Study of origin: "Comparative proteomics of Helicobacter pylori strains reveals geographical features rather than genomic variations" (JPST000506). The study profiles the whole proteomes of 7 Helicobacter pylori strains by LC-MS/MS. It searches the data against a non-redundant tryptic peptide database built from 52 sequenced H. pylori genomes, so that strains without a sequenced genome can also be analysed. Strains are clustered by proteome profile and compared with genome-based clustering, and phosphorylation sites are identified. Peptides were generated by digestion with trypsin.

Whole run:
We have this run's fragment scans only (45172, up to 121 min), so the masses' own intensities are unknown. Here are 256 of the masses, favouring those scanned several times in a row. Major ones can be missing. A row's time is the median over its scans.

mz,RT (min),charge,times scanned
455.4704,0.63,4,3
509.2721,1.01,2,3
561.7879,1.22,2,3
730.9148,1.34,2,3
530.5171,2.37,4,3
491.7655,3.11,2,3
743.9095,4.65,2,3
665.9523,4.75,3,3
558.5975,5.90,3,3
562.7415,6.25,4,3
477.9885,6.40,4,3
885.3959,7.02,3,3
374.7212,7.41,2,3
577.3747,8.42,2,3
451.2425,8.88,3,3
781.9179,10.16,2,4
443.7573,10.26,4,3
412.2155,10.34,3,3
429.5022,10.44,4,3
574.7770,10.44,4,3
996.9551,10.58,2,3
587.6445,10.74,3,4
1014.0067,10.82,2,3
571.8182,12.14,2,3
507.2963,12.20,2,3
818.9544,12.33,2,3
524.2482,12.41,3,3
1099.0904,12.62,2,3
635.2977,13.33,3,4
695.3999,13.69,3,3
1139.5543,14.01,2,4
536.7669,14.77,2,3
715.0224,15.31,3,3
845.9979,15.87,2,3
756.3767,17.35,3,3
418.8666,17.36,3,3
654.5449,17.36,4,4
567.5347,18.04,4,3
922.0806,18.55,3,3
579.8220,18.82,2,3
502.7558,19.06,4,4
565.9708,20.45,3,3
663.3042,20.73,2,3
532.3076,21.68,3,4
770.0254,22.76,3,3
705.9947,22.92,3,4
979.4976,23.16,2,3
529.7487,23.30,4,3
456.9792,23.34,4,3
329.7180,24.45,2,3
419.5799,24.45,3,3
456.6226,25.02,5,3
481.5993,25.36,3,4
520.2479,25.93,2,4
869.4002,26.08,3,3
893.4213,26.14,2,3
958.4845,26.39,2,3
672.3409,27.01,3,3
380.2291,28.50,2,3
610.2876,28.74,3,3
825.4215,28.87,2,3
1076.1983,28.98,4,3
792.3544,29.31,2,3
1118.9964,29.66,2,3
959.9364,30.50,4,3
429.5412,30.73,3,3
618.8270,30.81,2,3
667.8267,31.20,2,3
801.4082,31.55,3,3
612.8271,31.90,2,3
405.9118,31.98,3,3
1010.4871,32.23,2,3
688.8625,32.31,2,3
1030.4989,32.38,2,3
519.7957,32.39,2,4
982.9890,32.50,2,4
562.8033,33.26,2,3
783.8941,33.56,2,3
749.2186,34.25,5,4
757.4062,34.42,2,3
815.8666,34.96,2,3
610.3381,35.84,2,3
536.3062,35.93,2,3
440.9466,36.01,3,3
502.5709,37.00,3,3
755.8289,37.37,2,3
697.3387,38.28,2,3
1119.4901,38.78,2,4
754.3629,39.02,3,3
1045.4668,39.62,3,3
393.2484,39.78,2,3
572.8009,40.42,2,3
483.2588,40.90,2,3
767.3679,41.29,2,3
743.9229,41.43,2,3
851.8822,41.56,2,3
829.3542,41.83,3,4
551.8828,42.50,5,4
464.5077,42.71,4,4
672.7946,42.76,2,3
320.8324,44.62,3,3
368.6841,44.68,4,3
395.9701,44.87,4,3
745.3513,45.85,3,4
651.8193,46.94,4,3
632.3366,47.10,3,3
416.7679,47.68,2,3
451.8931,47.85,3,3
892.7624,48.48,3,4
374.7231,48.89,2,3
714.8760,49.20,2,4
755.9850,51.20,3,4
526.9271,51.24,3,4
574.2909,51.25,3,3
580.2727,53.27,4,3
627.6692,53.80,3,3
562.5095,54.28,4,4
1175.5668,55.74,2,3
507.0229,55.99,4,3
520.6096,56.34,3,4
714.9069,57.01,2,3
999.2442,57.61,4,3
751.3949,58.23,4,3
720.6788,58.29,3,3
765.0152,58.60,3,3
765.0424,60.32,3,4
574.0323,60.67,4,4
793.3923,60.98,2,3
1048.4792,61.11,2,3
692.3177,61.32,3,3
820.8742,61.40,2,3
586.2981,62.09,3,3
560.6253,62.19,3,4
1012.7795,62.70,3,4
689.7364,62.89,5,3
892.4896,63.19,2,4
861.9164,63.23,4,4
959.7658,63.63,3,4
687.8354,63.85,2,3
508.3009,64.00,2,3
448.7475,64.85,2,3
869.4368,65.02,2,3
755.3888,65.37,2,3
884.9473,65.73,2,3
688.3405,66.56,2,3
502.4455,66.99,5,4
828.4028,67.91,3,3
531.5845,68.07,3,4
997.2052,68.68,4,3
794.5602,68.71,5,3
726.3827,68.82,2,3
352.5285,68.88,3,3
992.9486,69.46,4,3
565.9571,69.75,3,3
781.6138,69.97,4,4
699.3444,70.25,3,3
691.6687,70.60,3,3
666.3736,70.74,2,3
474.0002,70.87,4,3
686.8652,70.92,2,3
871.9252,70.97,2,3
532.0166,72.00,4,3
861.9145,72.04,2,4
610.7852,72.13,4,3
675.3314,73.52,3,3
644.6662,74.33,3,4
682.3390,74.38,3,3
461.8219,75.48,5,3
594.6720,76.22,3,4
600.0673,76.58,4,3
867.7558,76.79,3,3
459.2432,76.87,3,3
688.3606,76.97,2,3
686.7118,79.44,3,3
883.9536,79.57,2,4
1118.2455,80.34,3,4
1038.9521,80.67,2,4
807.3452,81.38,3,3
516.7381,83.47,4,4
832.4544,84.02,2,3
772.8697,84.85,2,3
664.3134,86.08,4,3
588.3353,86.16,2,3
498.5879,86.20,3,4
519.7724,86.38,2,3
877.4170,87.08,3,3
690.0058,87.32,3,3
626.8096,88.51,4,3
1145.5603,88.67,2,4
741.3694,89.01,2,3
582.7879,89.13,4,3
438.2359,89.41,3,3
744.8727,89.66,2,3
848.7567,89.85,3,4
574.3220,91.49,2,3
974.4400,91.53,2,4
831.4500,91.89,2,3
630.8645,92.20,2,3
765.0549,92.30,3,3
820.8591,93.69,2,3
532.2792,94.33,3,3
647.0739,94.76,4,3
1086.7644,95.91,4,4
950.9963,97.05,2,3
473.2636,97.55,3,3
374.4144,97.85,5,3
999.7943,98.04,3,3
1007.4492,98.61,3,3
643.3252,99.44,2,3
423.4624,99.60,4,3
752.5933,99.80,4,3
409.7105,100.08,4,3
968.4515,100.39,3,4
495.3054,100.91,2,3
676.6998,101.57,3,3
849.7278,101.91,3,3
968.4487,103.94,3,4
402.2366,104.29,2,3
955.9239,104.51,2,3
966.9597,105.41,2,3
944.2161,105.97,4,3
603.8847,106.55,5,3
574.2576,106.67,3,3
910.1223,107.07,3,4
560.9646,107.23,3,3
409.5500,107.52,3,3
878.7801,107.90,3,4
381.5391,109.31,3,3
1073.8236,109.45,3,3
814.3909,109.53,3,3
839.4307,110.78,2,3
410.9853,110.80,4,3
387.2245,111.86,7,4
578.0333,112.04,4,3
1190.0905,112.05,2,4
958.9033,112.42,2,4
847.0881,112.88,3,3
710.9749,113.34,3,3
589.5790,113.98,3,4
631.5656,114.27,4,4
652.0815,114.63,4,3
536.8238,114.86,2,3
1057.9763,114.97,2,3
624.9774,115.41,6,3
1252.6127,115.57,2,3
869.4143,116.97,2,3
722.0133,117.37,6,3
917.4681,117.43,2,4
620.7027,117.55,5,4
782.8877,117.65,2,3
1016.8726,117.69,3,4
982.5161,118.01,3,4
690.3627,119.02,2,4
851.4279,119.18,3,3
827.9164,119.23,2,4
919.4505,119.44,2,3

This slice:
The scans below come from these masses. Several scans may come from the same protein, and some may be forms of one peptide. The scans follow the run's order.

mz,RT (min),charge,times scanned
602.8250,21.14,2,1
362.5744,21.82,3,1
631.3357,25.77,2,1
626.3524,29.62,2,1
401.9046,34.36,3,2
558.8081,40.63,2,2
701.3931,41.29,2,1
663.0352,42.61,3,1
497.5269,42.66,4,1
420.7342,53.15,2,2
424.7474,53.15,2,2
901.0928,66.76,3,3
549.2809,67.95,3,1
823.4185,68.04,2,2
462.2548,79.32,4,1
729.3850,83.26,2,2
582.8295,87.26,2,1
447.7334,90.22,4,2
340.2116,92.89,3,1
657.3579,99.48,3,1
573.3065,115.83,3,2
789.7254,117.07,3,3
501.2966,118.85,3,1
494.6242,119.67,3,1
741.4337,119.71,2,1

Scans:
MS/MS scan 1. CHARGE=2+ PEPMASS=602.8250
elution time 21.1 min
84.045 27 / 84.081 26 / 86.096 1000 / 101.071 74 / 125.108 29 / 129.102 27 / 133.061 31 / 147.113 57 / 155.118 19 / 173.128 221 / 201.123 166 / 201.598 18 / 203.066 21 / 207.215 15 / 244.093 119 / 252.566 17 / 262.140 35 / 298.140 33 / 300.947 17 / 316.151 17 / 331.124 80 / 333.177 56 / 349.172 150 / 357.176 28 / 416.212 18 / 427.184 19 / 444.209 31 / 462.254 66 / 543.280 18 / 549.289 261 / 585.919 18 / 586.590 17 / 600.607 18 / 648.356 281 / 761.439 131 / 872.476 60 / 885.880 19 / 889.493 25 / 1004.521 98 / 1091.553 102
Proposed sequence: LSDQLVSLSDK (near certain, 99%)
Protein: Uncharacterized protein (F7209_00340, A0ABD6HGW5)
What each peak is: 147.11 is y1, 262.14 is y2, 349.17 is y3, 462.25 is y4, 549.29 is y5, 648.36 is y6, 761.44 is y7, 889.49 is y8, 1004.52 is y9, 1091.55 is y10, 201.12 is b2, 316.15 is b3, 444.21 is b4, 129.10 is y1-H2O, 872.48 is y8-NH3, 298.14 is b3-H2O, 427.18 is b4-NH3, 173.13 is a2, 416.21 is a4, 203.07 is int. SD, 244.09 is int. DQ, 331.12 is int. SDQ, 357.18 is int. DQL, 84.05 is imm. Q-NH3, 84.08 is imm. K-NH3, 86.10 is imm. L/I, 101.07 is imm. Q

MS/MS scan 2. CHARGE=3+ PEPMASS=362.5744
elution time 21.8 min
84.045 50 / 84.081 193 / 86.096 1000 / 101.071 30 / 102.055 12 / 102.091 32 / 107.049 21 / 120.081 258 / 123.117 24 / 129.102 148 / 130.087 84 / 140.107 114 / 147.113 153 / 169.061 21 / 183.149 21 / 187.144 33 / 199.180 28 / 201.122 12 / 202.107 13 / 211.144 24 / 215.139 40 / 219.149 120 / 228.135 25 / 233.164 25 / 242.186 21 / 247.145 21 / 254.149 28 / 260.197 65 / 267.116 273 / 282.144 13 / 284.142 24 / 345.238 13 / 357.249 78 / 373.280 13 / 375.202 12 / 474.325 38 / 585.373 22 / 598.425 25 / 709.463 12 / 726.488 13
Proposed sequence: IFVQLKPLK (near certain, 99%)
Protein: Acriflavin resistance protein (B0X41_04870, A0AB36KC38)
What each peak is: 147.11 is y1, 260.20 is y2, 357.25 is y3, 598.43 is y5, 726.49 is y6, 129.10 is y1-H2O, 130.09 is y1-NH3, 242.19 is y2-H2O, 709.46 is y6-NH3, 233.16 is a2, 183.15 is int. PL-CO, 211.14 is int. PL, 219.15 is int. FV-CO, 228.14 is int. VQ, 247.15 is int. FV, 375.20 is int. FVQ, 84.05 is imm. Q-NH3, 84.08 is imm. K-NH3, 86.10 is imm. L/I, 101.07 is imm. Q, 120.08 is imm. F

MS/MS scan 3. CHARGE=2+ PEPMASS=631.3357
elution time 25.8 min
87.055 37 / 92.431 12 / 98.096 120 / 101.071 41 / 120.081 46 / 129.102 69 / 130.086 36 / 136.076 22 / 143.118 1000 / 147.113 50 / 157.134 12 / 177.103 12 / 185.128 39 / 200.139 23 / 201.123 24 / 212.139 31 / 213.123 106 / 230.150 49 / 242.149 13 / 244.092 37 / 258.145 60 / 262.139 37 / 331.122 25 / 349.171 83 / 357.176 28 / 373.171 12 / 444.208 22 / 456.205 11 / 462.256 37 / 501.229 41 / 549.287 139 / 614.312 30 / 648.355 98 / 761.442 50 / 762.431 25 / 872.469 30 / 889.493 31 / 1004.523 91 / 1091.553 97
Compared with scan 1, this peptide measures about 57.02 Da heavier. Shared peaks include that scan's y3, y4, y5, y6, y7, y8, y9 and y10. Shifted by that mass: scan 1's b2 to 258.15, b3 to 373.17, b4 to 501.23.
Proposed sequence: (+57.02)-LSDQLVSLSDK (very likely, 85%)
Protein: Uncharacterized protein (F7209_00340, A0ABD6HGW5)
What each peak is: 147.11 is y1, 262.14 is y2, 349.17 is y3, 462.26 is y4, 549.29 is y5, 648.36 is y6, 761.44 is y7, 889.49 is y8, 1004.52 is y9, 1091.55 is y10, 258.15 is b2, 373.17 is b3, 501.23 is b4, 614.31 is b5, 129.10 is y1-H2O, 130.09 is y1-NH3, 872.47 is y8-NH3, 143.12 is a1, 230.15 is a2, 201.12 is int. SL, 242.15 is int. QL, 244.09 is int. DQ, 331.12 is int. SDQ, 357.18 is int. DQL, 444.21 is int. SDQL, 101.07 is imm. Q

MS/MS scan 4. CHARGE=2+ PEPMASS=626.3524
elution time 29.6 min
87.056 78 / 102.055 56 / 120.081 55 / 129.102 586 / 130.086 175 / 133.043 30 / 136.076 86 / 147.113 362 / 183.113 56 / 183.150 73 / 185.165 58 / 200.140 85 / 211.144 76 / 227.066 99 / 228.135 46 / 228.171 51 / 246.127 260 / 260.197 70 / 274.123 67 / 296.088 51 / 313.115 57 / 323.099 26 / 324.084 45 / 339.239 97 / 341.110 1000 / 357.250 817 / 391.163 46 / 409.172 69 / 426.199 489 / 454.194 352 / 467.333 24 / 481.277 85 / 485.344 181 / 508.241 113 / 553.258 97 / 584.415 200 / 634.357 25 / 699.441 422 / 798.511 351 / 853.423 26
Proposed sequence: (-17.03)-QDNLVDVKPLK (near certain, 99%)
Protein: a variant or close relative of Uncharacterized protein (F7209_00340, A0ABD6HGW5)
What each peak is: 147.11 is y1, 260.20 is y2, 357.25 is y3, 485.34 is y4, 584.42 is y5, 699.44 is y6, 798.51 is y7, 227.07 is b2, 341.11 is b3, 454.19 is b4, 553.26 is b5, 129.10 is y1-H2O, 130.09 is y1-NH3, 339.24 is y3-H2O, 467.33 is y4-H2O, 323.10 is b3-H2O, 324.08 is b3-NH3, 313.12 is a3, 426.20 is a4, 183.15 is int. PL-CO, 200.14 is int. NL-CO, 211.14 is int. PL, 228.14 is int. NL, 228.17 is int. VK, 87.06 is imm. N

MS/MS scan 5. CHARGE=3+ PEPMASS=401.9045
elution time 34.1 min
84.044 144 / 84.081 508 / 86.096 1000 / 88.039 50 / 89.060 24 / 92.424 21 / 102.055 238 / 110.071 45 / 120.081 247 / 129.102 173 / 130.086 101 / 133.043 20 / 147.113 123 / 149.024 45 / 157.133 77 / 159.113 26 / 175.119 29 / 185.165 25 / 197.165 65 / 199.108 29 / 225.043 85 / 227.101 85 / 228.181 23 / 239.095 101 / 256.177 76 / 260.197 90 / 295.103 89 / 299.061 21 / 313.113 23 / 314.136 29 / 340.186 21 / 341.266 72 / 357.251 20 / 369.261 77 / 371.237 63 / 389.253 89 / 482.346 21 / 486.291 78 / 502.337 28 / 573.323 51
Proposed sequence: KFLLESPELK (near certain, 99%)
Protein: Acriflavin resistance protein (B0X41_04870, A0AB36KC38)
What each peak is: 147.11 is y1, 260.20 is y2, 486.29 is y4, 573.32 is y5, 389.25 is b3, 502.34 is b4, 129.10 is y1-H2O, 130.09 is y1-NH3, 199.11 is int. PE-CO, 227.10 is int. PE, 314.14 is int. ESP, 340.19 is int. PEL, 84.04 is imm. E-H2O, 84.08 is imm. K-NH3, 86.10 is imm. L/I, 102.06 is imm. E, 120.08 is imm. F

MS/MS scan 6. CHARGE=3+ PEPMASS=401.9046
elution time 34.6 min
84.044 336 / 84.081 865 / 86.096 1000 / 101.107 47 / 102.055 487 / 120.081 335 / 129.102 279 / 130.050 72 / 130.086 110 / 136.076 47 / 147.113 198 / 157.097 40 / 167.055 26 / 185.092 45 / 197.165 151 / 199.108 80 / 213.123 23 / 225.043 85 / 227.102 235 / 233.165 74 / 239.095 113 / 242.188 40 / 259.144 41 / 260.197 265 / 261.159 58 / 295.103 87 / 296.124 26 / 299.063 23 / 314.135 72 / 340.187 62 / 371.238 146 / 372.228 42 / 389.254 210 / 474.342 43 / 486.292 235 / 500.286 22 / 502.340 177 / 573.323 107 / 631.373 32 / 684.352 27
The same precursor as scan 5. The peaks in common include that scan's b3, b4, y1, y2, y4 and y5.
Proposed sequence: KFLLESPELK (near certain, 99%)
Protein: Acriflavin resistance protein (B0X41_04870, A0AB36KC38)
What each peak is: 147.11 is y1, 260.20 is y2, 486.29 is y4, 573.32 is y5, 389.25 is b3, 502.34 is b4, 129.10 is y1-H2O, 130.09 is y1-NH3, 242.19 is y2-H2O, 684.35 is y6-H2O, 259.14 is b2-NH3, 372.23 is b3-NH3, 101.11 is a1, 474.34 is a4, 157.10 is int. SP-CO, 185.09 is int. SP, 199.11 is int. PE-CO, 227.10 is int. PE, 233.17 is int. FL-CO, 261.16 is int. FL, 296.12 is int. ESP-H2O, 314.14 is int. ESP, 340.19 is int. PEL, 84.04 is imm. E-H2O, 84.08 is imm. K-NH3, 86.10 is imm. L/I, 102.06 is imm. E, 120.08 is imm. F

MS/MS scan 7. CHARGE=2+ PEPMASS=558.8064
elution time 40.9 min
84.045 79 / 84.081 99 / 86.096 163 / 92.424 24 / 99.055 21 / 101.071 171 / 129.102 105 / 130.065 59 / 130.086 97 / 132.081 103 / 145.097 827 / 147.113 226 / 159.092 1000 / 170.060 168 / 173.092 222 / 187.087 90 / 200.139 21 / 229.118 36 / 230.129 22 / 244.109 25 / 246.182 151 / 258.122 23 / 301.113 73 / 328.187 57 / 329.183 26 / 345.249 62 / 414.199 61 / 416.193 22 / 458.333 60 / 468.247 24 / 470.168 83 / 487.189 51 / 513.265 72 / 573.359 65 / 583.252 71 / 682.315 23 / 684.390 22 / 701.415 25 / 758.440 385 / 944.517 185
Proposed sequence: TAWGQDLVVK (near certain, 99%)
Protein: Alanine dehydrogenase 1 (HK440_00595, A0AAE7AS78)
What each peak is: 147.11 is y1, 246.18 is y2, 345.25 is y3, 458.33 is y4, 573.36 is y5, 701.42 is y6, 758.44 is y7, 944.52 is y8, 173.09 is b2, 416.19 is b4, 129.10 is y1-H2O, 130.09 is y1-NH3, 684.39 is y6-NH3, 145.10 is a2, 229.12 is int. DL, 230.13 is int. AW-CO, 244.11 is int. WG, 258.12 is int. AW, 301.11 is int. GQD, 328.19 is int. DLV, 414.20 is int. GQDL, 487.19 is int. WGQD, 84.05 is imm. Q-NH3, 84.08 is imm. K-NH3, 86.10 is imm. L/I, 101.07 is imm. Q, 159.09 is imm. W

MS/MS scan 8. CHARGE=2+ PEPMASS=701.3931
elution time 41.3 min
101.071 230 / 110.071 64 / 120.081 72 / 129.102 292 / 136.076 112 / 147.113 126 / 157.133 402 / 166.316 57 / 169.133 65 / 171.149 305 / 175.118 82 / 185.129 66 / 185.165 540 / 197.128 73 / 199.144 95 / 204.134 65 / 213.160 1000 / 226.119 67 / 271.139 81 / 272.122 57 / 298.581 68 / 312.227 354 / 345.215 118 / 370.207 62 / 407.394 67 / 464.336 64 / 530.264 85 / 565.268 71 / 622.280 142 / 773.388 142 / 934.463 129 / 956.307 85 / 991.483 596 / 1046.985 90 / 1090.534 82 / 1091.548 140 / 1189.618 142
Proposed sequence: IVVVGGGVVGMESAK (near certain, 99%)
Protein: Alanine dehydrogenase 1 (HK440_00595, A0AAE7AS78)
What each peak is: 147.11 is y1, 565.27 is y5, 622.28 is y6, 934.46 is y10, 991.48 is y11, 1189.62 is y13, 213.16 is b2, 312.23 is b3, 129.10 is y1-H2O, 185.17 is a2, 171.15 is int. VV-CO, 199.14 is int. VV, 271.14 is int. VGGG

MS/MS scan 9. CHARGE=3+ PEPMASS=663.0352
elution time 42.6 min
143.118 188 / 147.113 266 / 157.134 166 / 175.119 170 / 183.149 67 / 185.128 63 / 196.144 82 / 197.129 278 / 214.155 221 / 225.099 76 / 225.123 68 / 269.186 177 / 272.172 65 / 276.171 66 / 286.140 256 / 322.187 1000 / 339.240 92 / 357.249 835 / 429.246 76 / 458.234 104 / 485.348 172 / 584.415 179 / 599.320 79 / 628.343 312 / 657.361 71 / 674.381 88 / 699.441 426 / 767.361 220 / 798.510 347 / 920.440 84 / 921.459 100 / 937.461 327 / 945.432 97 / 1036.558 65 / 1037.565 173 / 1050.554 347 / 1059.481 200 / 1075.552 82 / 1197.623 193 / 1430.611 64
Relative to scan 4, this peptide measures about 735.39 Da heavier. Recurring here: that scan's y1, y3, y4, y5, y6 and y7.
Proposed sequence: QLDSFKQDNLVDVKPLK (very likely, 90%)
Protein: a variant or close relative of Uncharacterized protein (F7209_00340, A0ABD6HGW5)
What each peak is: 147.11 is y1, 357.25 is y3, 485.35 is y4, 584.42 is y5, 699.44 is y6, 798.51 is y7, 339.24 is y3-H2O, 225.12 is b2-NH3, 945.43 is b8-NH3, 1059.48 is b9-NH3, 214.16 is a2, 657.36 is precursor-NH3 3+

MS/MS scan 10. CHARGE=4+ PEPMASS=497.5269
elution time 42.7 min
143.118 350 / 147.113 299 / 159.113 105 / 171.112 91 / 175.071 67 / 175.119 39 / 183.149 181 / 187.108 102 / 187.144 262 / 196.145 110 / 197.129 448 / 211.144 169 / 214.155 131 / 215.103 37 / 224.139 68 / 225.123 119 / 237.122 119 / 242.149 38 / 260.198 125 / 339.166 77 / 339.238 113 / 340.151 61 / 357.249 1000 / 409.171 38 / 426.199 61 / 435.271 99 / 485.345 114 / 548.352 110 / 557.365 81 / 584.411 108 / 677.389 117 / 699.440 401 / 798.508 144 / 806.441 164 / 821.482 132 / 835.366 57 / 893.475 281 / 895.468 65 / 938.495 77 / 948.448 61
Same neutral mass as scan 9, in a different charge state and at about the same time. Recurring here: scan 9's y1, y3, y4, y5, y6 and y7.
Proposed sequence: QLDSFKQDNLVDVKPLK (near certain, 99%)
Protein: a variant or close relative of Uncharacterized protein (F7209_00340, A0ABD6HGW5)
What each peak is: 147.11 is y1, 260.20 is y2, 357.25 is y3, 485.35 is y4, 584.41 is y5, 699.44 is y6, 798.51 is y7, 242.15 is b2, 339.24 is y3-H2O, 224.14 is b2-H2O, 225.12 is b2-NH3, 339.17 is b3-H2O, 340.15 is b3-NH3, 426.20 is b4-H2O, 214.16 is a2, 183.15 is int. PL-CO, 211.14 is int. PL, 215.10 is int. VD
Likely interfering peptide: VSEELFLR [z=2] - 175.12 is y1, 187.11 is b2, 435.27 is y3, 548.35 is y4, 806.44 is y6, 893.48 is y7

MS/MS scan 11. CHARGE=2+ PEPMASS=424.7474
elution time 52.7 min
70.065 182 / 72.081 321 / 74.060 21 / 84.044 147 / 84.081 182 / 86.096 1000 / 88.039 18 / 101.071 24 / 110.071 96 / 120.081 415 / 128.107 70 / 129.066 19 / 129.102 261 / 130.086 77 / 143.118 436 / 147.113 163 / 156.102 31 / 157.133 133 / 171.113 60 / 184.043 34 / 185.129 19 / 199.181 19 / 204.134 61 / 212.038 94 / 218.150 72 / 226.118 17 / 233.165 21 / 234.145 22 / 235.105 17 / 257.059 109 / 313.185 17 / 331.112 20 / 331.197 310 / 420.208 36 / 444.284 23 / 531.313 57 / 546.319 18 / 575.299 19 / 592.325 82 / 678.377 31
Proposed sequence: GLFSIPSK (near certain, 99%)
Protein: 4-hydroxybenzoate polyprenyltransferase (ubiA, A0AAD1DCP8)
What each peak is: 147.11 is y1, 234.15 is y2, 331.20 is y3, 444.28 is y4, 531.31 is y5, 678.38 is y6, 171.11 is b2, 129.10 is y1-H2O, 130.09 is y1-NH3, 313.19 is y3-H2O, 143.12 is a2, 70.07 is imm. P, 84.08 is imm. K-NH3, 86.10 is imm. L/I, 120.08 is imm. F

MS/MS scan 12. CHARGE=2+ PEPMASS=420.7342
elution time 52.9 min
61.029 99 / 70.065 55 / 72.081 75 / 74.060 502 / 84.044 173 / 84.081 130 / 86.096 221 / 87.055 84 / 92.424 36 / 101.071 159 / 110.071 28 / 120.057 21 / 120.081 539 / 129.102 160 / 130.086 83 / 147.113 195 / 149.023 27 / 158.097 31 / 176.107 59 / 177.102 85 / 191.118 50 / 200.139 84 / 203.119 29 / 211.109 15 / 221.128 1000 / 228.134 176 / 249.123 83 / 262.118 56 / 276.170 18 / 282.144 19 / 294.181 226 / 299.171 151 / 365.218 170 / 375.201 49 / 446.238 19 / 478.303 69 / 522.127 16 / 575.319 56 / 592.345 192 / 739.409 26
Proposed sequence: TFNLAFK (near certain, 99%)
Protein: Alanine dehydrogenase 1 (HK440_00595, A0AAE7AS78)
What each peak is: 147.11 is y1, 294.18 is y2, 365.22 is y3, 478.30 is y4, 592.35 is y5, 739.41 is y6, 249.12 is b2, 129.10 is y1-H2O, 130.09 is y1-NH3, 276.17 is y2-H2O, 575.32 is y5-NH3, 74.06 is a1, 221.13 is a2, 200.14 is int. NL-CO, 228.13 is int. NL, 262.12 is int. FN, 299.17 is int. NLA, 375.20 is int. FNL, 446.24 is int. FNLA, 84.08 is imm. K-NH3, 86.10 is imm. L/I, 87.06 is imm. N, 120.08 is imm. F

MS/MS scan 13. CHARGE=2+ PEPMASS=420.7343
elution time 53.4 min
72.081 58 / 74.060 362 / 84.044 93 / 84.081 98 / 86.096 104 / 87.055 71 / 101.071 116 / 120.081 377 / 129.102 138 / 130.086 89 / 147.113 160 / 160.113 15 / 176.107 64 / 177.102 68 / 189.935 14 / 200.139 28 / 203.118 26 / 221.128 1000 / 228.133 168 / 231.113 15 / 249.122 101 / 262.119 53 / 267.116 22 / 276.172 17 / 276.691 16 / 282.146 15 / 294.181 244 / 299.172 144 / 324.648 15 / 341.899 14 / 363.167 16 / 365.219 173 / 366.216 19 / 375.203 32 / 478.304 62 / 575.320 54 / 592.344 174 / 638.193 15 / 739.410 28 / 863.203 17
The same precursor as scan 12. Shared peaks include scan 12's b2, y1, y2, y3, y4, y5 and y6.
Proposed sequence: TFNLAFK (near certain, 99%)
Protein: Alanine dehydrogenase 1 (HK440_00595, A0AAE7AS78)
What each peak is: 147.11 is y1, 294.18 is y2, 365.22 is y3, 478.30 is y4, 592.34 is y5, 739.41 is y6, 249.12 is b2, 363.17 is b3, 129.10 is y1-H2O, 130.09 is y1-NH3, 276.17 is y2-H2O, 575.32 is y5-NH3, 231.11 is b2-H2O, 74.06 is a1, 221.13 is a2, 200.14 is int. NL-CO, 228.13 is int. NL, 262.12 is int. FN, 299.17 is int. NLA, 375.20 is int. FNL, 84.08 is imm. K-NH3, 86.10 is imm. L/I, 87.06 is imm. N, 120.08 is imm. F

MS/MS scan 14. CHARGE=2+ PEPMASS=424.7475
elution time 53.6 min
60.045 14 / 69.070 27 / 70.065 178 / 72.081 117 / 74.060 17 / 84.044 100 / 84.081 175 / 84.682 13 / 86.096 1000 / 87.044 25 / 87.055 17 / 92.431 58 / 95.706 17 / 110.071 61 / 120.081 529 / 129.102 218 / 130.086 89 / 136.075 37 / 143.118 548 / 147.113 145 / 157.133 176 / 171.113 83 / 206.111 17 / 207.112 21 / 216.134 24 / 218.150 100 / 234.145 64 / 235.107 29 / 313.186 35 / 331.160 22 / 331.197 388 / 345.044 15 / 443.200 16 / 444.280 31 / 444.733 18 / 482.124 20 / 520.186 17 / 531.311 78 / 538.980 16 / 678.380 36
Same precursor as scan 11. The peaks in common include that scan's b2, y1, y2, y3, y4, y5 and y6.
Proposed sequence: GLFSIPSK (near certain, 99%)
Protein: 4-hydroxybenzoate polyprenyltransferase (ubiA, A0AAD1DCP8)
What each peak is: 147.11 is y1, 234.15 is y2, 331.20 is y3, 444.28 is y4, 531.31 is y5, 678.38 is y6, 171.11 is b2, 129.10 is y1-H2O, 130.09 is y1-NH3, 216.13 is y2-H2O, 313.19 is y3-H2O, 143.12 is a2, 207.11 is int. FS-CO, 235.11 is int. FS, 60.05 is imm. S, 70.07 is imm. P, 84.08 is imm. K-NH3, 86.10 is imm. L/I, 120.08 is imm. F

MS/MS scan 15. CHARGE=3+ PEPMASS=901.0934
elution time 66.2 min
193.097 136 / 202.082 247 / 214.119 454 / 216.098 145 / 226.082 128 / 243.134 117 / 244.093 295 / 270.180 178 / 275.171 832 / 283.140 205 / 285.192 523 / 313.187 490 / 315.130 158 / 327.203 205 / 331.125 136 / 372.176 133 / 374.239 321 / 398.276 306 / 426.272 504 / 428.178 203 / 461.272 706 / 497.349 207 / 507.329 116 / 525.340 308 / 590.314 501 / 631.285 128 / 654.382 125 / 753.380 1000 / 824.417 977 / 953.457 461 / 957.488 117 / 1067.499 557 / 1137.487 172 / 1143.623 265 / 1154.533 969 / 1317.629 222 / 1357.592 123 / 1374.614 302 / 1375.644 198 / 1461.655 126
Proposed sequence: GVEVLVENSAGANSGYSNEAYESVGAK (very likely, 90%)
Protein: a variant or close relative of Alanine dehydrogenase 1 (HK440_00595, A0AAE7AS78)
What each peak is: 275.17 is y3, 374.24 is y4, 461.27 is y5, 590.31 is y6, 753.38 is y7, 824.42 is y8, 953.46 is y9, 1067.50 is y10, 1154.53 is y11, 1374.61 is y13, 1461.66 is y14, 1357.59 is y13-NH3, 202.08 is int. NS, 216.10 is int. SAG, 226.08 is int. EN-H2O, 244.09 is int. EN, 315.13 is int. NEA, 331.13 is int. ENS

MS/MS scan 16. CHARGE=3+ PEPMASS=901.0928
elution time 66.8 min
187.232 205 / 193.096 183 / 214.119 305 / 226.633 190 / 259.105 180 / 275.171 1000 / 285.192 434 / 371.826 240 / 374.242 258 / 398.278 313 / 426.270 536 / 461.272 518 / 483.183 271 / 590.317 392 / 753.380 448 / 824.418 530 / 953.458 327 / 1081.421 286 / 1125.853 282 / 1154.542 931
The same precursor as scan 15. Recurring here: that scan's y3, y4, y5, y6, y7, y8, y9 and y11.
Proposed sequence: GVEVLVENSAGANSGYSNEAYESVGAK (very likely, 90%)
Protein: a variant or close relative of Alanine dehydrogenase 1 (HK440_00595, A0AAE7AS78)
What each peak is: 275.17 is y3, 374.24 is y4, 461.27 is y5, 590.32 is y6, 753.38 is y7, 824.42 is y8, 953.46 is y9, 1154.54 is y11, 259.11 is int. NSG

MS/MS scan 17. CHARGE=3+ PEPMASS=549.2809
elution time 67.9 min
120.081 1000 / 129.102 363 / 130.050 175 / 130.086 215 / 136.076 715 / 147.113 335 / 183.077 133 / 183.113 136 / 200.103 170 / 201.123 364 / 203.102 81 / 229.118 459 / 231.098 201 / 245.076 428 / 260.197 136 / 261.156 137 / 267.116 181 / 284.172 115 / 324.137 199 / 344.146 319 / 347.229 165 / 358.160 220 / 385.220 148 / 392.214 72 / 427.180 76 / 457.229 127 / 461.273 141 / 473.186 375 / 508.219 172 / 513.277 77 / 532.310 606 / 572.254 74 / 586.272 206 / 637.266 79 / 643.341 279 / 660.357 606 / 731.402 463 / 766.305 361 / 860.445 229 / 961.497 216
Proposed sequence: IDIDEVTEAQANSIK (near certain, 99%)
Protein: Uncharacterized protein (F7209_00340, A0ABD6HGW5)
What each peak is: 147.11 is y1, 260.20 is y2, 347.23 is y3, 461.27 is y4, 532.31 is y5, 731.40 is y7, 860.45 is y8, 961.50 is y9, 229.12 is b2, 457.23 is b4, 586.27 is b5, 129.10 is y1-H2O, 130.09 is y1-NH3, 643.34 is y6-NH3, 201.12 is a2, 200.10 is int. AQ, 203.10 is int. TE-CO, 231.10 is int. TE, 245.08 is int. DE, 344.15 is int. DID, 358.16 is int. IDE, 473.19 is int. DIDE

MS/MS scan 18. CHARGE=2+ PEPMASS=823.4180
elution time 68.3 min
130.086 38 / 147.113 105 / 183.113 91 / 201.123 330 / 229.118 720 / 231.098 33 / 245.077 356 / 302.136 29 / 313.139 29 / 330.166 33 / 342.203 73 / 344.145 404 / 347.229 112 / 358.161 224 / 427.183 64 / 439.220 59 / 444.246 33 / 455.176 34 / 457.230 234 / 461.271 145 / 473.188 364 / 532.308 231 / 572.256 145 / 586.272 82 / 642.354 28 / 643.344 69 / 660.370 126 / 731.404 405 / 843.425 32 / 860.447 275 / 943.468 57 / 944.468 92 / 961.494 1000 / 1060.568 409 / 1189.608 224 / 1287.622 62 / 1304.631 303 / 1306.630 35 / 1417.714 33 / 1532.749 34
The same neutral mass as scan 17, at another charge and at about the same time. The peaks in common include that scan's b5, y1, y3, y4, y5, y7, y8 and y9.
Proposed sequence: IDIDEVTEAQANSIK (near certain, 99%)
Protein: Uncharacterized protein (F7209_00340, A0ABD6HGW5)
What each peak is: 147.11 is y1, 347.23 is y3, 461.27 is y4, 532.31 is y5, 660.37 is y6, 731.40 is y7, 860.45 is y8, 961.49 is y9, 1060.57 is y10, 1189.61 is y11, 1304.63 is y12, 1417.71 is y13, 1532.75 is y14, 229.12 is b2, 342.20 is b3, 457.23 is b4, 586.27 is b5, 130.09 is y1-NH3, 444.25 is y4-NH3, 642.35 is y6-H2O, 643.34 is y6-NH3, 843.43 is y8-NH3, 944.47 is y9-NH3, 439.22 is b4-H2O, 201.12 is a2, 231.10 is int. TE, 245.08 is int. DE, 302.14 is int. TEA, 330.17 is int. EVT, 344.15 is int. DID, 358.16 is int. IDE, 473.19 is int. DIDE

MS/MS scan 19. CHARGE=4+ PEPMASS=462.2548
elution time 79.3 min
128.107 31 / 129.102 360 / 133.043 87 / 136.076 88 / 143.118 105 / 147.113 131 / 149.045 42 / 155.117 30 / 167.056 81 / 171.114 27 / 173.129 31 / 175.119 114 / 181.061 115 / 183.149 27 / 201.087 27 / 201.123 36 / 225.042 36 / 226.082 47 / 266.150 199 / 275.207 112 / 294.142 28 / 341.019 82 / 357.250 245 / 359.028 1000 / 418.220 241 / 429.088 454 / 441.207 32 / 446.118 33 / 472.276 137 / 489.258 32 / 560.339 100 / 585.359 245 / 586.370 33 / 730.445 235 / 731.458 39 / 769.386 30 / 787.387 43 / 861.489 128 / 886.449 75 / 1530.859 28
Proposed sequence: VTDKIEEAVMGIDGIKK (near certain, 99%)
Protein: Acriflavin resistance protein (B0X41_04870, A0AB36KC38)
What each peak is: 147.11 is y1, 275.21 is y2, 560.34 is y5, 730.45 is y7, 861.49 is y8, 1530.86 is y14, 201.12 is b2, 886.45 is b8, 129.10 is y1-H2O, 173.13 is a2

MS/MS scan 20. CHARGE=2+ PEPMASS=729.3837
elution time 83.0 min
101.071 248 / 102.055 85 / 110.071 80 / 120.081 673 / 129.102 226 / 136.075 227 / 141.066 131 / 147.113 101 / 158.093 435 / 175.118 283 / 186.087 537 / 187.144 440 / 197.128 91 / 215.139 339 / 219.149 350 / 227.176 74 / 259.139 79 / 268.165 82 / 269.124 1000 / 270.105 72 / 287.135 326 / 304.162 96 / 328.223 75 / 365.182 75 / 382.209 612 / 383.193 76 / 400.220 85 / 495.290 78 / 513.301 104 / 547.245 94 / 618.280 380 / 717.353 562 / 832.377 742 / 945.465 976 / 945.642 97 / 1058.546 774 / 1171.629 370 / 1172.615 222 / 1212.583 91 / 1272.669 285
Proposed sequence: NATLLIDVANEER (near certain, 99%)
Protein: Acriflavin resistance protein (B0X41_04870, A0AB36KC38)
What each peak is: 175.12 is y1, 304.16 is y2, 547.25 is y4, 618.28 is y5, 717.35 is y6, 832.38 is y7, 945.47 is y8, 1058.55 is y9, 1171.63 is y10, 1272.67 is y11, 186.09 is b2, 287.14 is b3, 400.22 is b4, 513.30 is b5, 269.12 is b3-H2O, 270.11 is b3-NH3, 382.21 is b4-H2O, 383.19 is b4-NH3, 495.29 is b5-H2O, 158.09 is a2, 259.14 is a3, 187.14 is int. TL-CO, 197.13 is int. TL-H2O, 215.14 is int. TL, 227.18 is int. LL, 328.22 is int. TLL, 102.06 is imm. E

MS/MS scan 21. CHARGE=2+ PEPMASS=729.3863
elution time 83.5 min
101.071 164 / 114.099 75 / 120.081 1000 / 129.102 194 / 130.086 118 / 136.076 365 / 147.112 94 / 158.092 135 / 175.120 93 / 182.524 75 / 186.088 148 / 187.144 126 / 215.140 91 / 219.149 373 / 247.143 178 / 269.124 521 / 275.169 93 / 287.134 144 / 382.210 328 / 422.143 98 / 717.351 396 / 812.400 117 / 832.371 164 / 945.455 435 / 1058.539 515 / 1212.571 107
The same precursor as scan 20. The peaks in common include that scan's b2, b3, y1, y6, y7, y8 and y9.
Proposed sequence: NATLLIDVANEER (near certain, 99%)
Protein: Acriflavin resistance protein (B0X41_04870, A0AB36KC38)
What each peak is: 175.12 is y1, 717.35 is y6, 832.37 is y7, 945.46 is y8, 1058.54 is y9, 186.09 is b2, 287.13 is b3, 269.12 is b3-H2O, 382.21 is b4-H2O, 158.09 is a2, 187.14 is int. TL-CO, 215.14 is int. TL

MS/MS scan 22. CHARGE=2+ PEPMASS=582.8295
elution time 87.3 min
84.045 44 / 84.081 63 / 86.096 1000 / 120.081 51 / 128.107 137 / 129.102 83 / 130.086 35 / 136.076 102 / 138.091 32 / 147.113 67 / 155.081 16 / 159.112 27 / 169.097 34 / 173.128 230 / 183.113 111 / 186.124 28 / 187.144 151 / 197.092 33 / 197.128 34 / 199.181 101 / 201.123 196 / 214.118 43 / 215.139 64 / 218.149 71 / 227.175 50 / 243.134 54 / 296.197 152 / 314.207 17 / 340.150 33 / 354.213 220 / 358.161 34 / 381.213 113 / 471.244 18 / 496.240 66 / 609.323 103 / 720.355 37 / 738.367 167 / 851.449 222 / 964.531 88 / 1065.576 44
Proposed sequence: VTILELDYAK (near certain, 99%)
Protein: Alanine dehydrogenase 1 (HK440_00595, A0AAE7AS78)
What each peak is: 147.11 is y1, 218.15 is y2, 381.21 is y3, 496.24 is y4, 609.32 is y5, 738.37 is y6, 851.45 is y7, 964.53 is y8, 1065.58 is y9, 201.12 is b2, 314.21 is b3, 129.10 is y1-H2O, 130.09 is y1-NH3, 720.36 is y6-H2O, 183.11 is b2-H2O, 296.20 is b3-H2O, 173.13 is a2, 187.14 is int. TI-CO, 197.13 is int. TI-H2O, 199.18 is int. IL-CO, 215.14 is int. TI, 227.18 is int. IL, 243.13 is int. LE, 340.15 is int. ELD-H2O, 358.16 is int. ELD, 471.24 is int. LELD, 84.05 is imm. E-H2O, 84.08 is imm. K-NH3, 86.10 is imm. L/I, 136.08 is imm. Y

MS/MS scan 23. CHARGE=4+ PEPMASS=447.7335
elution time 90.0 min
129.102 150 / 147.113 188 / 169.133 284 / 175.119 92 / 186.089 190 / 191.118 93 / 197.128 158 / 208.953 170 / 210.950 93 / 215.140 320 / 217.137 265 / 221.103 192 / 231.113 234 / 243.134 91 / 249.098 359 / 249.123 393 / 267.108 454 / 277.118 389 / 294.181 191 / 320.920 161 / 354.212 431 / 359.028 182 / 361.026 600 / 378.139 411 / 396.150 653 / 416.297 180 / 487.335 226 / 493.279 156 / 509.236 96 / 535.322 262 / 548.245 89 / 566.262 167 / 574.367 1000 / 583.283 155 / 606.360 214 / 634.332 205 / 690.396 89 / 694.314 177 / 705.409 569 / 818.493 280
Proposed sequence: EHELGQFELMSALRK (near certain, 99%)
Protein: a variant or close relative of Acriflavin resistance protein (B0X41_04870, A0AB36KC38)
What each peak is: 147.11 is y1, 416.30 is y3, 487.34 is y4, 574.37 is y5, 705.41 is y6, 818.49 is y7, 267.11 is b2, 396.15 is b3, 509.24 is b4, 566.26 is b5, 694.31 is b6, 129.10 is y1-H2O, 249.10 is b2-H2O, 378.14 is b3-H2O, 548.25 is b5-H2O, 186.09 is int. GQ, 215.14 is int. EL-CO, 243.13 is int. EL, 249.12 is int. FE-CO, 277.12 is int. FE

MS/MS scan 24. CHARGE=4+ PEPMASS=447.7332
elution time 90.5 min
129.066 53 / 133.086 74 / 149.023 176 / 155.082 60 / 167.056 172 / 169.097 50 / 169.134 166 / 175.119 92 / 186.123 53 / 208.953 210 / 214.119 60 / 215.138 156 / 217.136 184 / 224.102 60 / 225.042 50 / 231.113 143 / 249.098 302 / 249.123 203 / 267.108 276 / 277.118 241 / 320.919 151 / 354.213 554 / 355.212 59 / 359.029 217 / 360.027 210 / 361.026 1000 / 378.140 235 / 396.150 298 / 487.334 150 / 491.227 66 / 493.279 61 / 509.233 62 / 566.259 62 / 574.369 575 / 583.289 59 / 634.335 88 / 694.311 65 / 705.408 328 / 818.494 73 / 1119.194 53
The same precursor as scan 23. Recurring here: that scan's b3, b4, b5, b6, y4, y5, y6 and y7.
Proposed sequence: EHELGQFELMSALRK (near certain, 99%)
Protein: a variant or close relative of Acriflavin resistance protein (B0X41_04870, A0AB36KC38)
What each peak is: 487.33 is y4, 574.37 is y5, 705.41 is y6, 818.49 is y7, 267.11 is b2, 396.15 is b3, 509.23 is b4, 566.26 is b5, 694.31 is b6, 249.10 is b2-H2O, 378.14 is b3-H2O, 491.23 is b4-H2O

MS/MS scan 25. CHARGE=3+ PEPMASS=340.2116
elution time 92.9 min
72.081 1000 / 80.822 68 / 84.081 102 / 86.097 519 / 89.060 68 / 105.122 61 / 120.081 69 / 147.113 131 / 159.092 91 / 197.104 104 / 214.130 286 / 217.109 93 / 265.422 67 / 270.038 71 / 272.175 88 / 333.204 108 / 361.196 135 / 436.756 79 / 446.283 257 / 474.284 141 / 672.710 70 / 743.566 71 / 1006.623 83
Proposed sequence: GRFLVWLK (near certain, 98%)
Protein: Acriflavin resistance protein (B0X41_04870, A0AB36KC38)
What each peak is: 147.11 is y1, 446.28 is y3, 214.13 is b2, 361.20 is b3, 474.28 is b4, 436.76 is b7 2+, 197.10 is b2-NH3, 333.20 is a3, 72.08 is imm. V, 84.08 is imm. K-NH3, 86.10 is imm. L/I, 120.08 is imm. F, 159.09 is imm. W

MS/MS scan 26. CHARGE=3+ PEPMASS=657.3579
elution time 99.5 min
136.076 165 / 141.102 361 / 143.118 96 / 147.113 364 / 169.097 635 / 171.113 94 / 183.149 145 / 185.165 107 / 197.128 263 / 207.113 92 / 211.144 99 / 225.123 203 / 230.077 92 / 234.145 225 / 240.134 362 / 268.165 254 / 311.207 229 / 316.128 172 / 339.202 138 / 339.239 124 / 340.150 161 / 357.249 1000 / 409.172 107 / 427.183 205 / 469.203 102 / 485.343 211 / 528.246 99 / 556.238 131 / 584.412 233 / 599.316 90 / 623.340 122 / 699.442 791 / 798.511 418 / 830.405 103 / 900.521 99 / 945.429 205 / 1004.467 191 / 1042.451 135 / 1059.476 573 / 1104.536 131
Compared with scan 10, this peptide measures about 17.03 Da lighter. Recurring here: that scan's y1, y3, y4, y5, y6 and y7. Shifted by that mass: that scan's b2 to 225.12.
Proposed sequence: (-17.03)-QLDSFKQDNLVDVKPLK (near certain, 99%)
Protein: a variant or close relative of Uncharacterized protein (F7209_00340, A0ABD6HGW5)
What each peak is: 147.11 is y1, 357.25 is y3, 485.34 is y4, 584.41 is y5, 699.44 is y6, 798.51 is y7, 225.12 is b2, 340.15 is b3, 427.18 is b4, 830.41 is b7, 945.43 is b8, 1059.48 is b9, 339.24 is y3-H2O, 207.11 is b2-H2O, 409.17 is b4-H2O, 556.24 is b5-H2O, 1042.45 is b9-NH3, 197.13 is a2, 183.15 is int. PL-CO, 211.14 is int. PL, 230.08 is int. DN
Likely interfering peptide: APAVLGNNEVDEHFELSK [z=3] - 169.10 is b2, 234.15 is y2, 240.13 is b3, 339.20 is b4, 623.34 is y5, 1004.47 is y8

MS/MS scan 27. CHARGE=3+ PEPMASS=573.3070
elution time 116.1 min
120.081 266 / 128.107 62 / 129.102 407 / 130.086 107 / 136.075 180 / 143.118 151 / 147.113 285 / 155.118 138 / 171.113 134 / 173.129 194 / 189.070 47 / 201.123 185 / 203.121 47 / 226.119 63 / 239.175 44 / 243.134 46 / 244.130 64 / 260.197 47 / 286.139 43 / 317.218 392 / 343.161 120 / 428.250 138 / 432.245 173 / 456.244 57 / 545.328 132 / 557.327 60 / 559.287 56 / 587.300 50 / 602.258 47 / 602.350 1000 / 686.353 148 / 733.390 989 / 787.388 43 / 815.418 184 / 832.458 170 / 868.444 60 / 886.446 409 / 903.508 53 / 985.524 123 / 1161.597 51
Against scan 19, this peptide measures about 128.09 Da lighter. Recurring here: scan 19's b2, b8 and y1. Moved by the same mass: scan 19's y5 to 432.25 (y4 here), y7 to 602.35 (y6 here), y8 to 733.39 (y7 here).
Proposed sequence: VTDKIEEAVMGIDGIK (near certain, 99%)
Protein: Acriflavin resistance protein (B0X41_04870, A0AB36KC38)
What each peak is: 147.11 is y1, 260.20 is y2, 317.22 is y3, 432.25 is y4, 545.33 is y5, 602.35 is y6, 733.39 is y7, 832.46 is y8, 201.12 is b2, 557.33 is b5, 815.42 is b7, 886.45 is b8, 985.52 is b9, 587.30 is b11 2+, 129.10 is y1-H2O, 130.09 is y1-NH3, 868.44 is b8-H2O, 173.13 is a2, 143.12 is int. AV-CO, 171.11 is int. AV, 189.07 is int. MG, 243.13 is int. IE, 244.13 is int. DK, 286.14 is int. GID, 343.16 is int. GIDG

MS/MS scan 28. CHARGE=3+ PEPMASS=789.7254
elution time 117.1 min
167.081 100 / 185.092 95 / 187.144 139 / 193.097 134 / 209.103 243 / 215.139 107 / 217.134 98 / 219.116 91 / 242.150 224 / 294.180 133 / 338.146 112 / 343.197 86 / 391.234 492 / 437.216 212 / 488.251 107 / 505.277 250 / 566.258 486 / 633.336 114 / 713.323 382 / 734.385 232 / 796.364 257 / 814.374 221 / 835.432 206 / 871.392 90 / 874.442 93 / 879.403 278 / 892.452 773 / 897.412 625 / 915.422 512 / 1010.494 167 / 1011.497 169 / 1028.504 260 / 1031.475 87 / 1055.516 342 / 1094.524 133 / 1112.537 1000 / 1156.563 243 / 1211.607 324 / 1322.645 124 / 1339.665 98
Proposed sequence: HAEVEFTTLQVGYGTTQNPFK (near certain, 99%)
Protein: Acriflavin resistance protein (B0X41_04870, A0AB36KC38)
What each peak is: 294.18 is y2, 391.23 is y3, 505.28 is y4, 633.34 is y5, 734.39 is y6, 835.43 is y7, 892.45 is y8, 1055.52 is y9, 1112.54 is y10, 1211.61 is y11, 1339.67 is y12, 209.10 is b2, 338.15 is b3, 437.22 is b4, 566.26 is b5, 713.32 is b6, 814.37 is b7, 915.42 is b8, 1028.50 is b9, 1156.56 is b10, 488.25 is y4-NH3, 874.44 is y8-H2O, 1094.52 is y10-H2O, 1322.65 is y12-NH3, 796.36 is b7-H2O, 897.41 is b8-H2O, 1010.49 is b9-H2O, 187.14 is int. TL-CO, 215.14 is int. TL, 242.15 is int. LQ, 343.20 is int. TLQ, 1011.50 is b9-H2O iso1

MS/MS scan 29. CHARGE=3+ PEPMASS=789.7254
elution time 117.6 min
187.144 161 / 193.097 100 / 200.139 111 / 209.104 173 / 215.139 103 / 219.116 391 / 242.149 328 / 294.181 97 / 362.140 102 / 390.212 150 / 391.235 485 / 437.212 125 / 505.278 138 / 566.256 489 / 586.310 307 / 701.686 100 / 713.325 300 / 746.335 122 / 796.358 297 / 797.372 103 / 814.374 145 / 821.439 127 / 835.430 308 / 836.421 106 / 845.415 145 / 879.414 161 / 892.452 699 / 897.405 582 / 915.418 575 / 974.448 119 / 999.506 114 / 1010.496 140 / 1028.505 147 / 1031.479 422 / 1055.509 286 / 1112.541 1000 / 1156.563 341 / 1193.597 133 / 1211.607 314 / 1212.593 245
The same precursor as scan 28. Recurring here: scan 28's y2, y3, y4, y7, y8, y9, y10 and y11.
Proposed sequence: HAEVEFTTLQVGYGTTQNPFK (near certain, 99%)
Protein: Acriflavin resistance protein (B0X41_04870, A0AB36KC38)
What each peak is: 294.18 is y2, 391.24 is y3, 505.28 is y4, 835.43 is y7, 892.45 is y8, 1055.51 is y9, 1112.54 is y10, 1211.61 is y11, 209.10 is b2, 437.21 is b4, 566.26 is b5, 713.33 is b6, 814.37 is b7, 915.42 is b8, 1028.51 is b9, 1156.56 is b10, 1193.60 is y11-H2O, 796.36 is b7-H2O, 897.41 is b8-H2O, 1010.50 is b9-H2O, 187.14 is int. TL-CO, 215.14 is int. TL, 242.15 is int. LQ

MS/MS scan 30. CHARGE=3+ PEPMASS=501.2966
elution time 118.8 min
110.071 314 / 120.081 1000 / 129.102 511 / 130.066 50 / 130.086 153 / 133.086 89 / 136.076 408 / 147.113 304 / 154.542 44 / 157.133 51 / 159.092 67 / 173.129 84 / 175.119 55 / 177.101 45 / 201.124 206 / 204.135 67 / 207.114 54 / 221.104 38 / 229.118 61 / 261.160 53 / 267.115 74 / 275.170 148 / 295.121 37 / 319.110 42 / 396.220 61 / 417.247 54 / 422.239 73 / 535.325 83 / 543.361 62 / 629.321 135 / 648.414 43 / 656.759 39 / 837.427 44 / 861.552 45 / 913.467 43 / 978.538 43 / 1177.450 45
Proposed sequence: KGLNIQEAILFAGK (very likely, 90%)
Protein: Acriflavin resistance protein (B0X41_04870, A0AB36KC38)
What each peak is: 147.11 is y1, 204.14 is y2, 275.17 is y3, 422.24 is y4, 535.33 is y5, 648.41 is y6, 129.10 is y1-H2O, 130.09 is y1-NH3, 396.22 is b4-NH3, 261.16 is int. LF, 120.08 is imm. F

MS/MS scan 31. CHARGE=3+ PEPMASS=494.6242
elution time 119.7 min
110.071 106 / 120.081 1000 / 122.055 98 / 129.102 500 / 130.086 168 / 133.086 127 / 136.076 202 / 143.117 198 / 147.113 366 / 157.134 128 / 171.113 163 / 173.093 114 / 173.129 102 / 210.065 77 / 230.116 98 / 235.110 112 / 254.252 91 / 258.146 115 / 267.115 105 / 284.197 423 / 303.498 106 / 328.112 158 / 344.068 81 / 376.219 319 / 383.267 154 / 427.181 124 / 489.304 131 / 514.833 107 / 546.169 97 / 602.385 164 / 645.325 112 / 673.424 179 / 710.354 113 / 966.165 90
Proposed sequence: VALVPDDVALITQK (likely, 65%); or VALVPDDVALLTQK (long shot, 35%)
Mass alone cannot separate the I and L versions.
Protein: Alanine dehydrogenase 1 (HK440_00595, A0AAE7AS78)
What each peak is for the first candidate: 147.11 is y1, 376.22 is y3, 489.30 is y4, 602.39 is y5, 673.42 is y6, 171.11 is b2, 284.20 is b3, 383.27 is b4, 129.10 is y1-H2O, 130.09 is y1-NH3, 258.15 is y2-NH3, 143.12 is a2, 328.11 is int. PDD, 427.18 is int. VPDD

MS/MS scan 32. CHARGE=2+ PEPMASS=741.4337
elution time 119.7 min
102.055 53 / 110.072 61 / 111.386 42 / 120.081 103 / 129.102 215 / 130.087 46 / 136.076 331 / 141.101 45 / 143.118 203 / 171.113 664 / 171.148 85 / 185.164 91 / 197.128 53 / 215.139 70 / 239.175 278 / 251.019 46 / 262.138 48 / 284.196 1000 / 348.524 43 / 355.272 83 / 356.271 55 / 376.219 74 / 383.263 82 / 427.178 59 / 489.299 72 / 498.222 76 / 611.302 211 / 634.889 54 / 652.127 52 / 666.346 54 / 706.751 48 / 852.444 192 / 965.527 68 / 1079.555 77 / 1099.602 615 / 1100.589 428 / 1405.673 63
Proposed sequence: VALVPDDVALITQK (toss-up, 60%); or VALVPDDVALLTQK (long shot, 30%)
Mass alone cannot separate the I and L versions.
Protein: Alanine dehydrogenase 1 (HK440_00595, A0AAE7AS78)
What each peak is for the first candidate: 376.22 is y3, 489.30 is y4, 1099.60 is y10, 171.11 is b2, 284.20 is b3, 383.26 is b4, 129.10 is y1-H2O, 130.09 is y1-NH3, 143.12 is a2, 355.27 is a4, 197.13 is int. VP, 215.14 is int. IT, 498.22 is int. PDDVA, 611.30 is int. PDDVAL

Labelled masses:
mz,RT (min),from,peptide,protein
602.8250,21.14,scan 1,LSDQLVSLSDK,Uncharacterized protein (A0ABD6HGW5)
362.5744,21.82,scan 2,IFVQLKPLK,Acriflavin resistance protein (A0AB36KC38)
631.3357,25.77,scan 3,(+57.02)-LSDQLVSLSDK,Uncharacterized protein (A0ABD6HGW5)
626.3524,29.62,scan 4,(-17.03)-QDNLVDVKPLK,a variant or close relative of Uncharacterized protein (A0ABD6HGW5)
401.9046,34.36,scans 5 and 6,KFLLESPELK,Acriflavin resistance protein (A0AB36KC38)
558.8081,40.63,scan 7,TAWGQDLVVK,Alanine dehydrogenase 1 (A0AAE7AS78)
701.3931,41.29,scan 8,IVVVGGGVVGMESAK,Alanine dehydrogenase 1 (A0AAE7AS78)
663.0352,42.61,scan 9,QLDSFKQDNLVDVKPLK,a variant or close relative of Uncharacterized protein (A0ABD6HGW5)
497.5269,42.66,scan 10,QLDSFKQDNLVDVKPLK,a variant or close relative of Uncharacterized protein (A0ABD6HGW5)
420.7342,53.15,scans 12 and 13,TFNLAFK,Alanine dehydrogenase 1 (A0AAE7AS78)
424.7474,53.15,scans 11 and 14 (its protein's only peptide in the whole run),GLFSIPSK,ubiA (rests on one peptide)
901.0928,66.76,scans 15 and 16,GVEVLVENSAGANSGYSNEAYESVGAK,a variant or close relative of Alanine dehydrogenase 1 (A0AAE7AS78)
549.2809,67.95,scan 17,IDIDEVTEAQANSIK,Uncharacterized protein (A0ABD6HGW5)
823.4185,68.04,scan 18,IDIDEVTEAQANSIK,Uncharacterized protein (A0ABD6HGW5)
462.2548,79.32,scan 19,VTDKIEEAVMGIDGIKK,Acriflavin resistance protein (A0AB36KC38)
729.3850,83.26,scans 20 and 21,NATLLIDVANEER,Acriflavin resistance protein (A0AB36KC38)
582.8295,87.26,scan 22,VTILELDYAK,Alanine dehydrogenase 1 (A0AAE7AS78)
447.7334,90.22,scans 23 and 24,EHELGQFELMSALRK,a variant or close relative of Acriflavin resistance protein (A0AB36KC38)
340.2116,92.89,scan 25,GRFLVWLK,Acriflavin resistance protein (A0AB36KC38)
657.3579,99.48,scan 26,(-17.03)-QLDSFKQDNLVDVKPLK,a variant or close relative of Uncharacterized protein (A0ABD6HGW5)
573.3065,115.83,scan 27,VTDKIEEAVMGIDGIK,Acriflavin resistance protein (A0AB36KC38)
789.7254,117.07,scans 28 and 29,HAEVEFTTLQVGYGTTQNPFK,Acriflavin resistance protein (A0AB36KC38)
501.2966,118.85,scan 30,KGLNIQEAILFAGK,Acriflavin resistance protein (A0AB36KC38)
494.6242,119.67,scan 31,VALVPDDVALITQK (I or L uncertain),Alanine dehydrogenase 1 (A0AAE7AS78)
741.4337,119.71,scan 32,VALVPDDVALITQK (I or L uncertain),Alanine dehydrogenase 1 (A0AAE7AS78)

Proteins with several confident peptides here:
- Scans 1, 3, 4, 9, 10, 17, 18 and 26: 4 peptides of Uncharacterized protein (F7209_00340, A0ABD6HGW5) or of its close relatives.
- Scans 2, 5, 6, 19, 20, 21, 23, 24, 25, 27, 28, 29 and 30: 9 peptides of Acriflavin resistance protein (B0X41_04870, A0AB36KC38) or of its close relatives.
- Scans 7, 8, 12, 13, 15, 16, 22, 31 and 32: 6 peptides of Alanine dehydrogenase 1 (HK440_00595, A0AAE7AS78) or of its close relatives.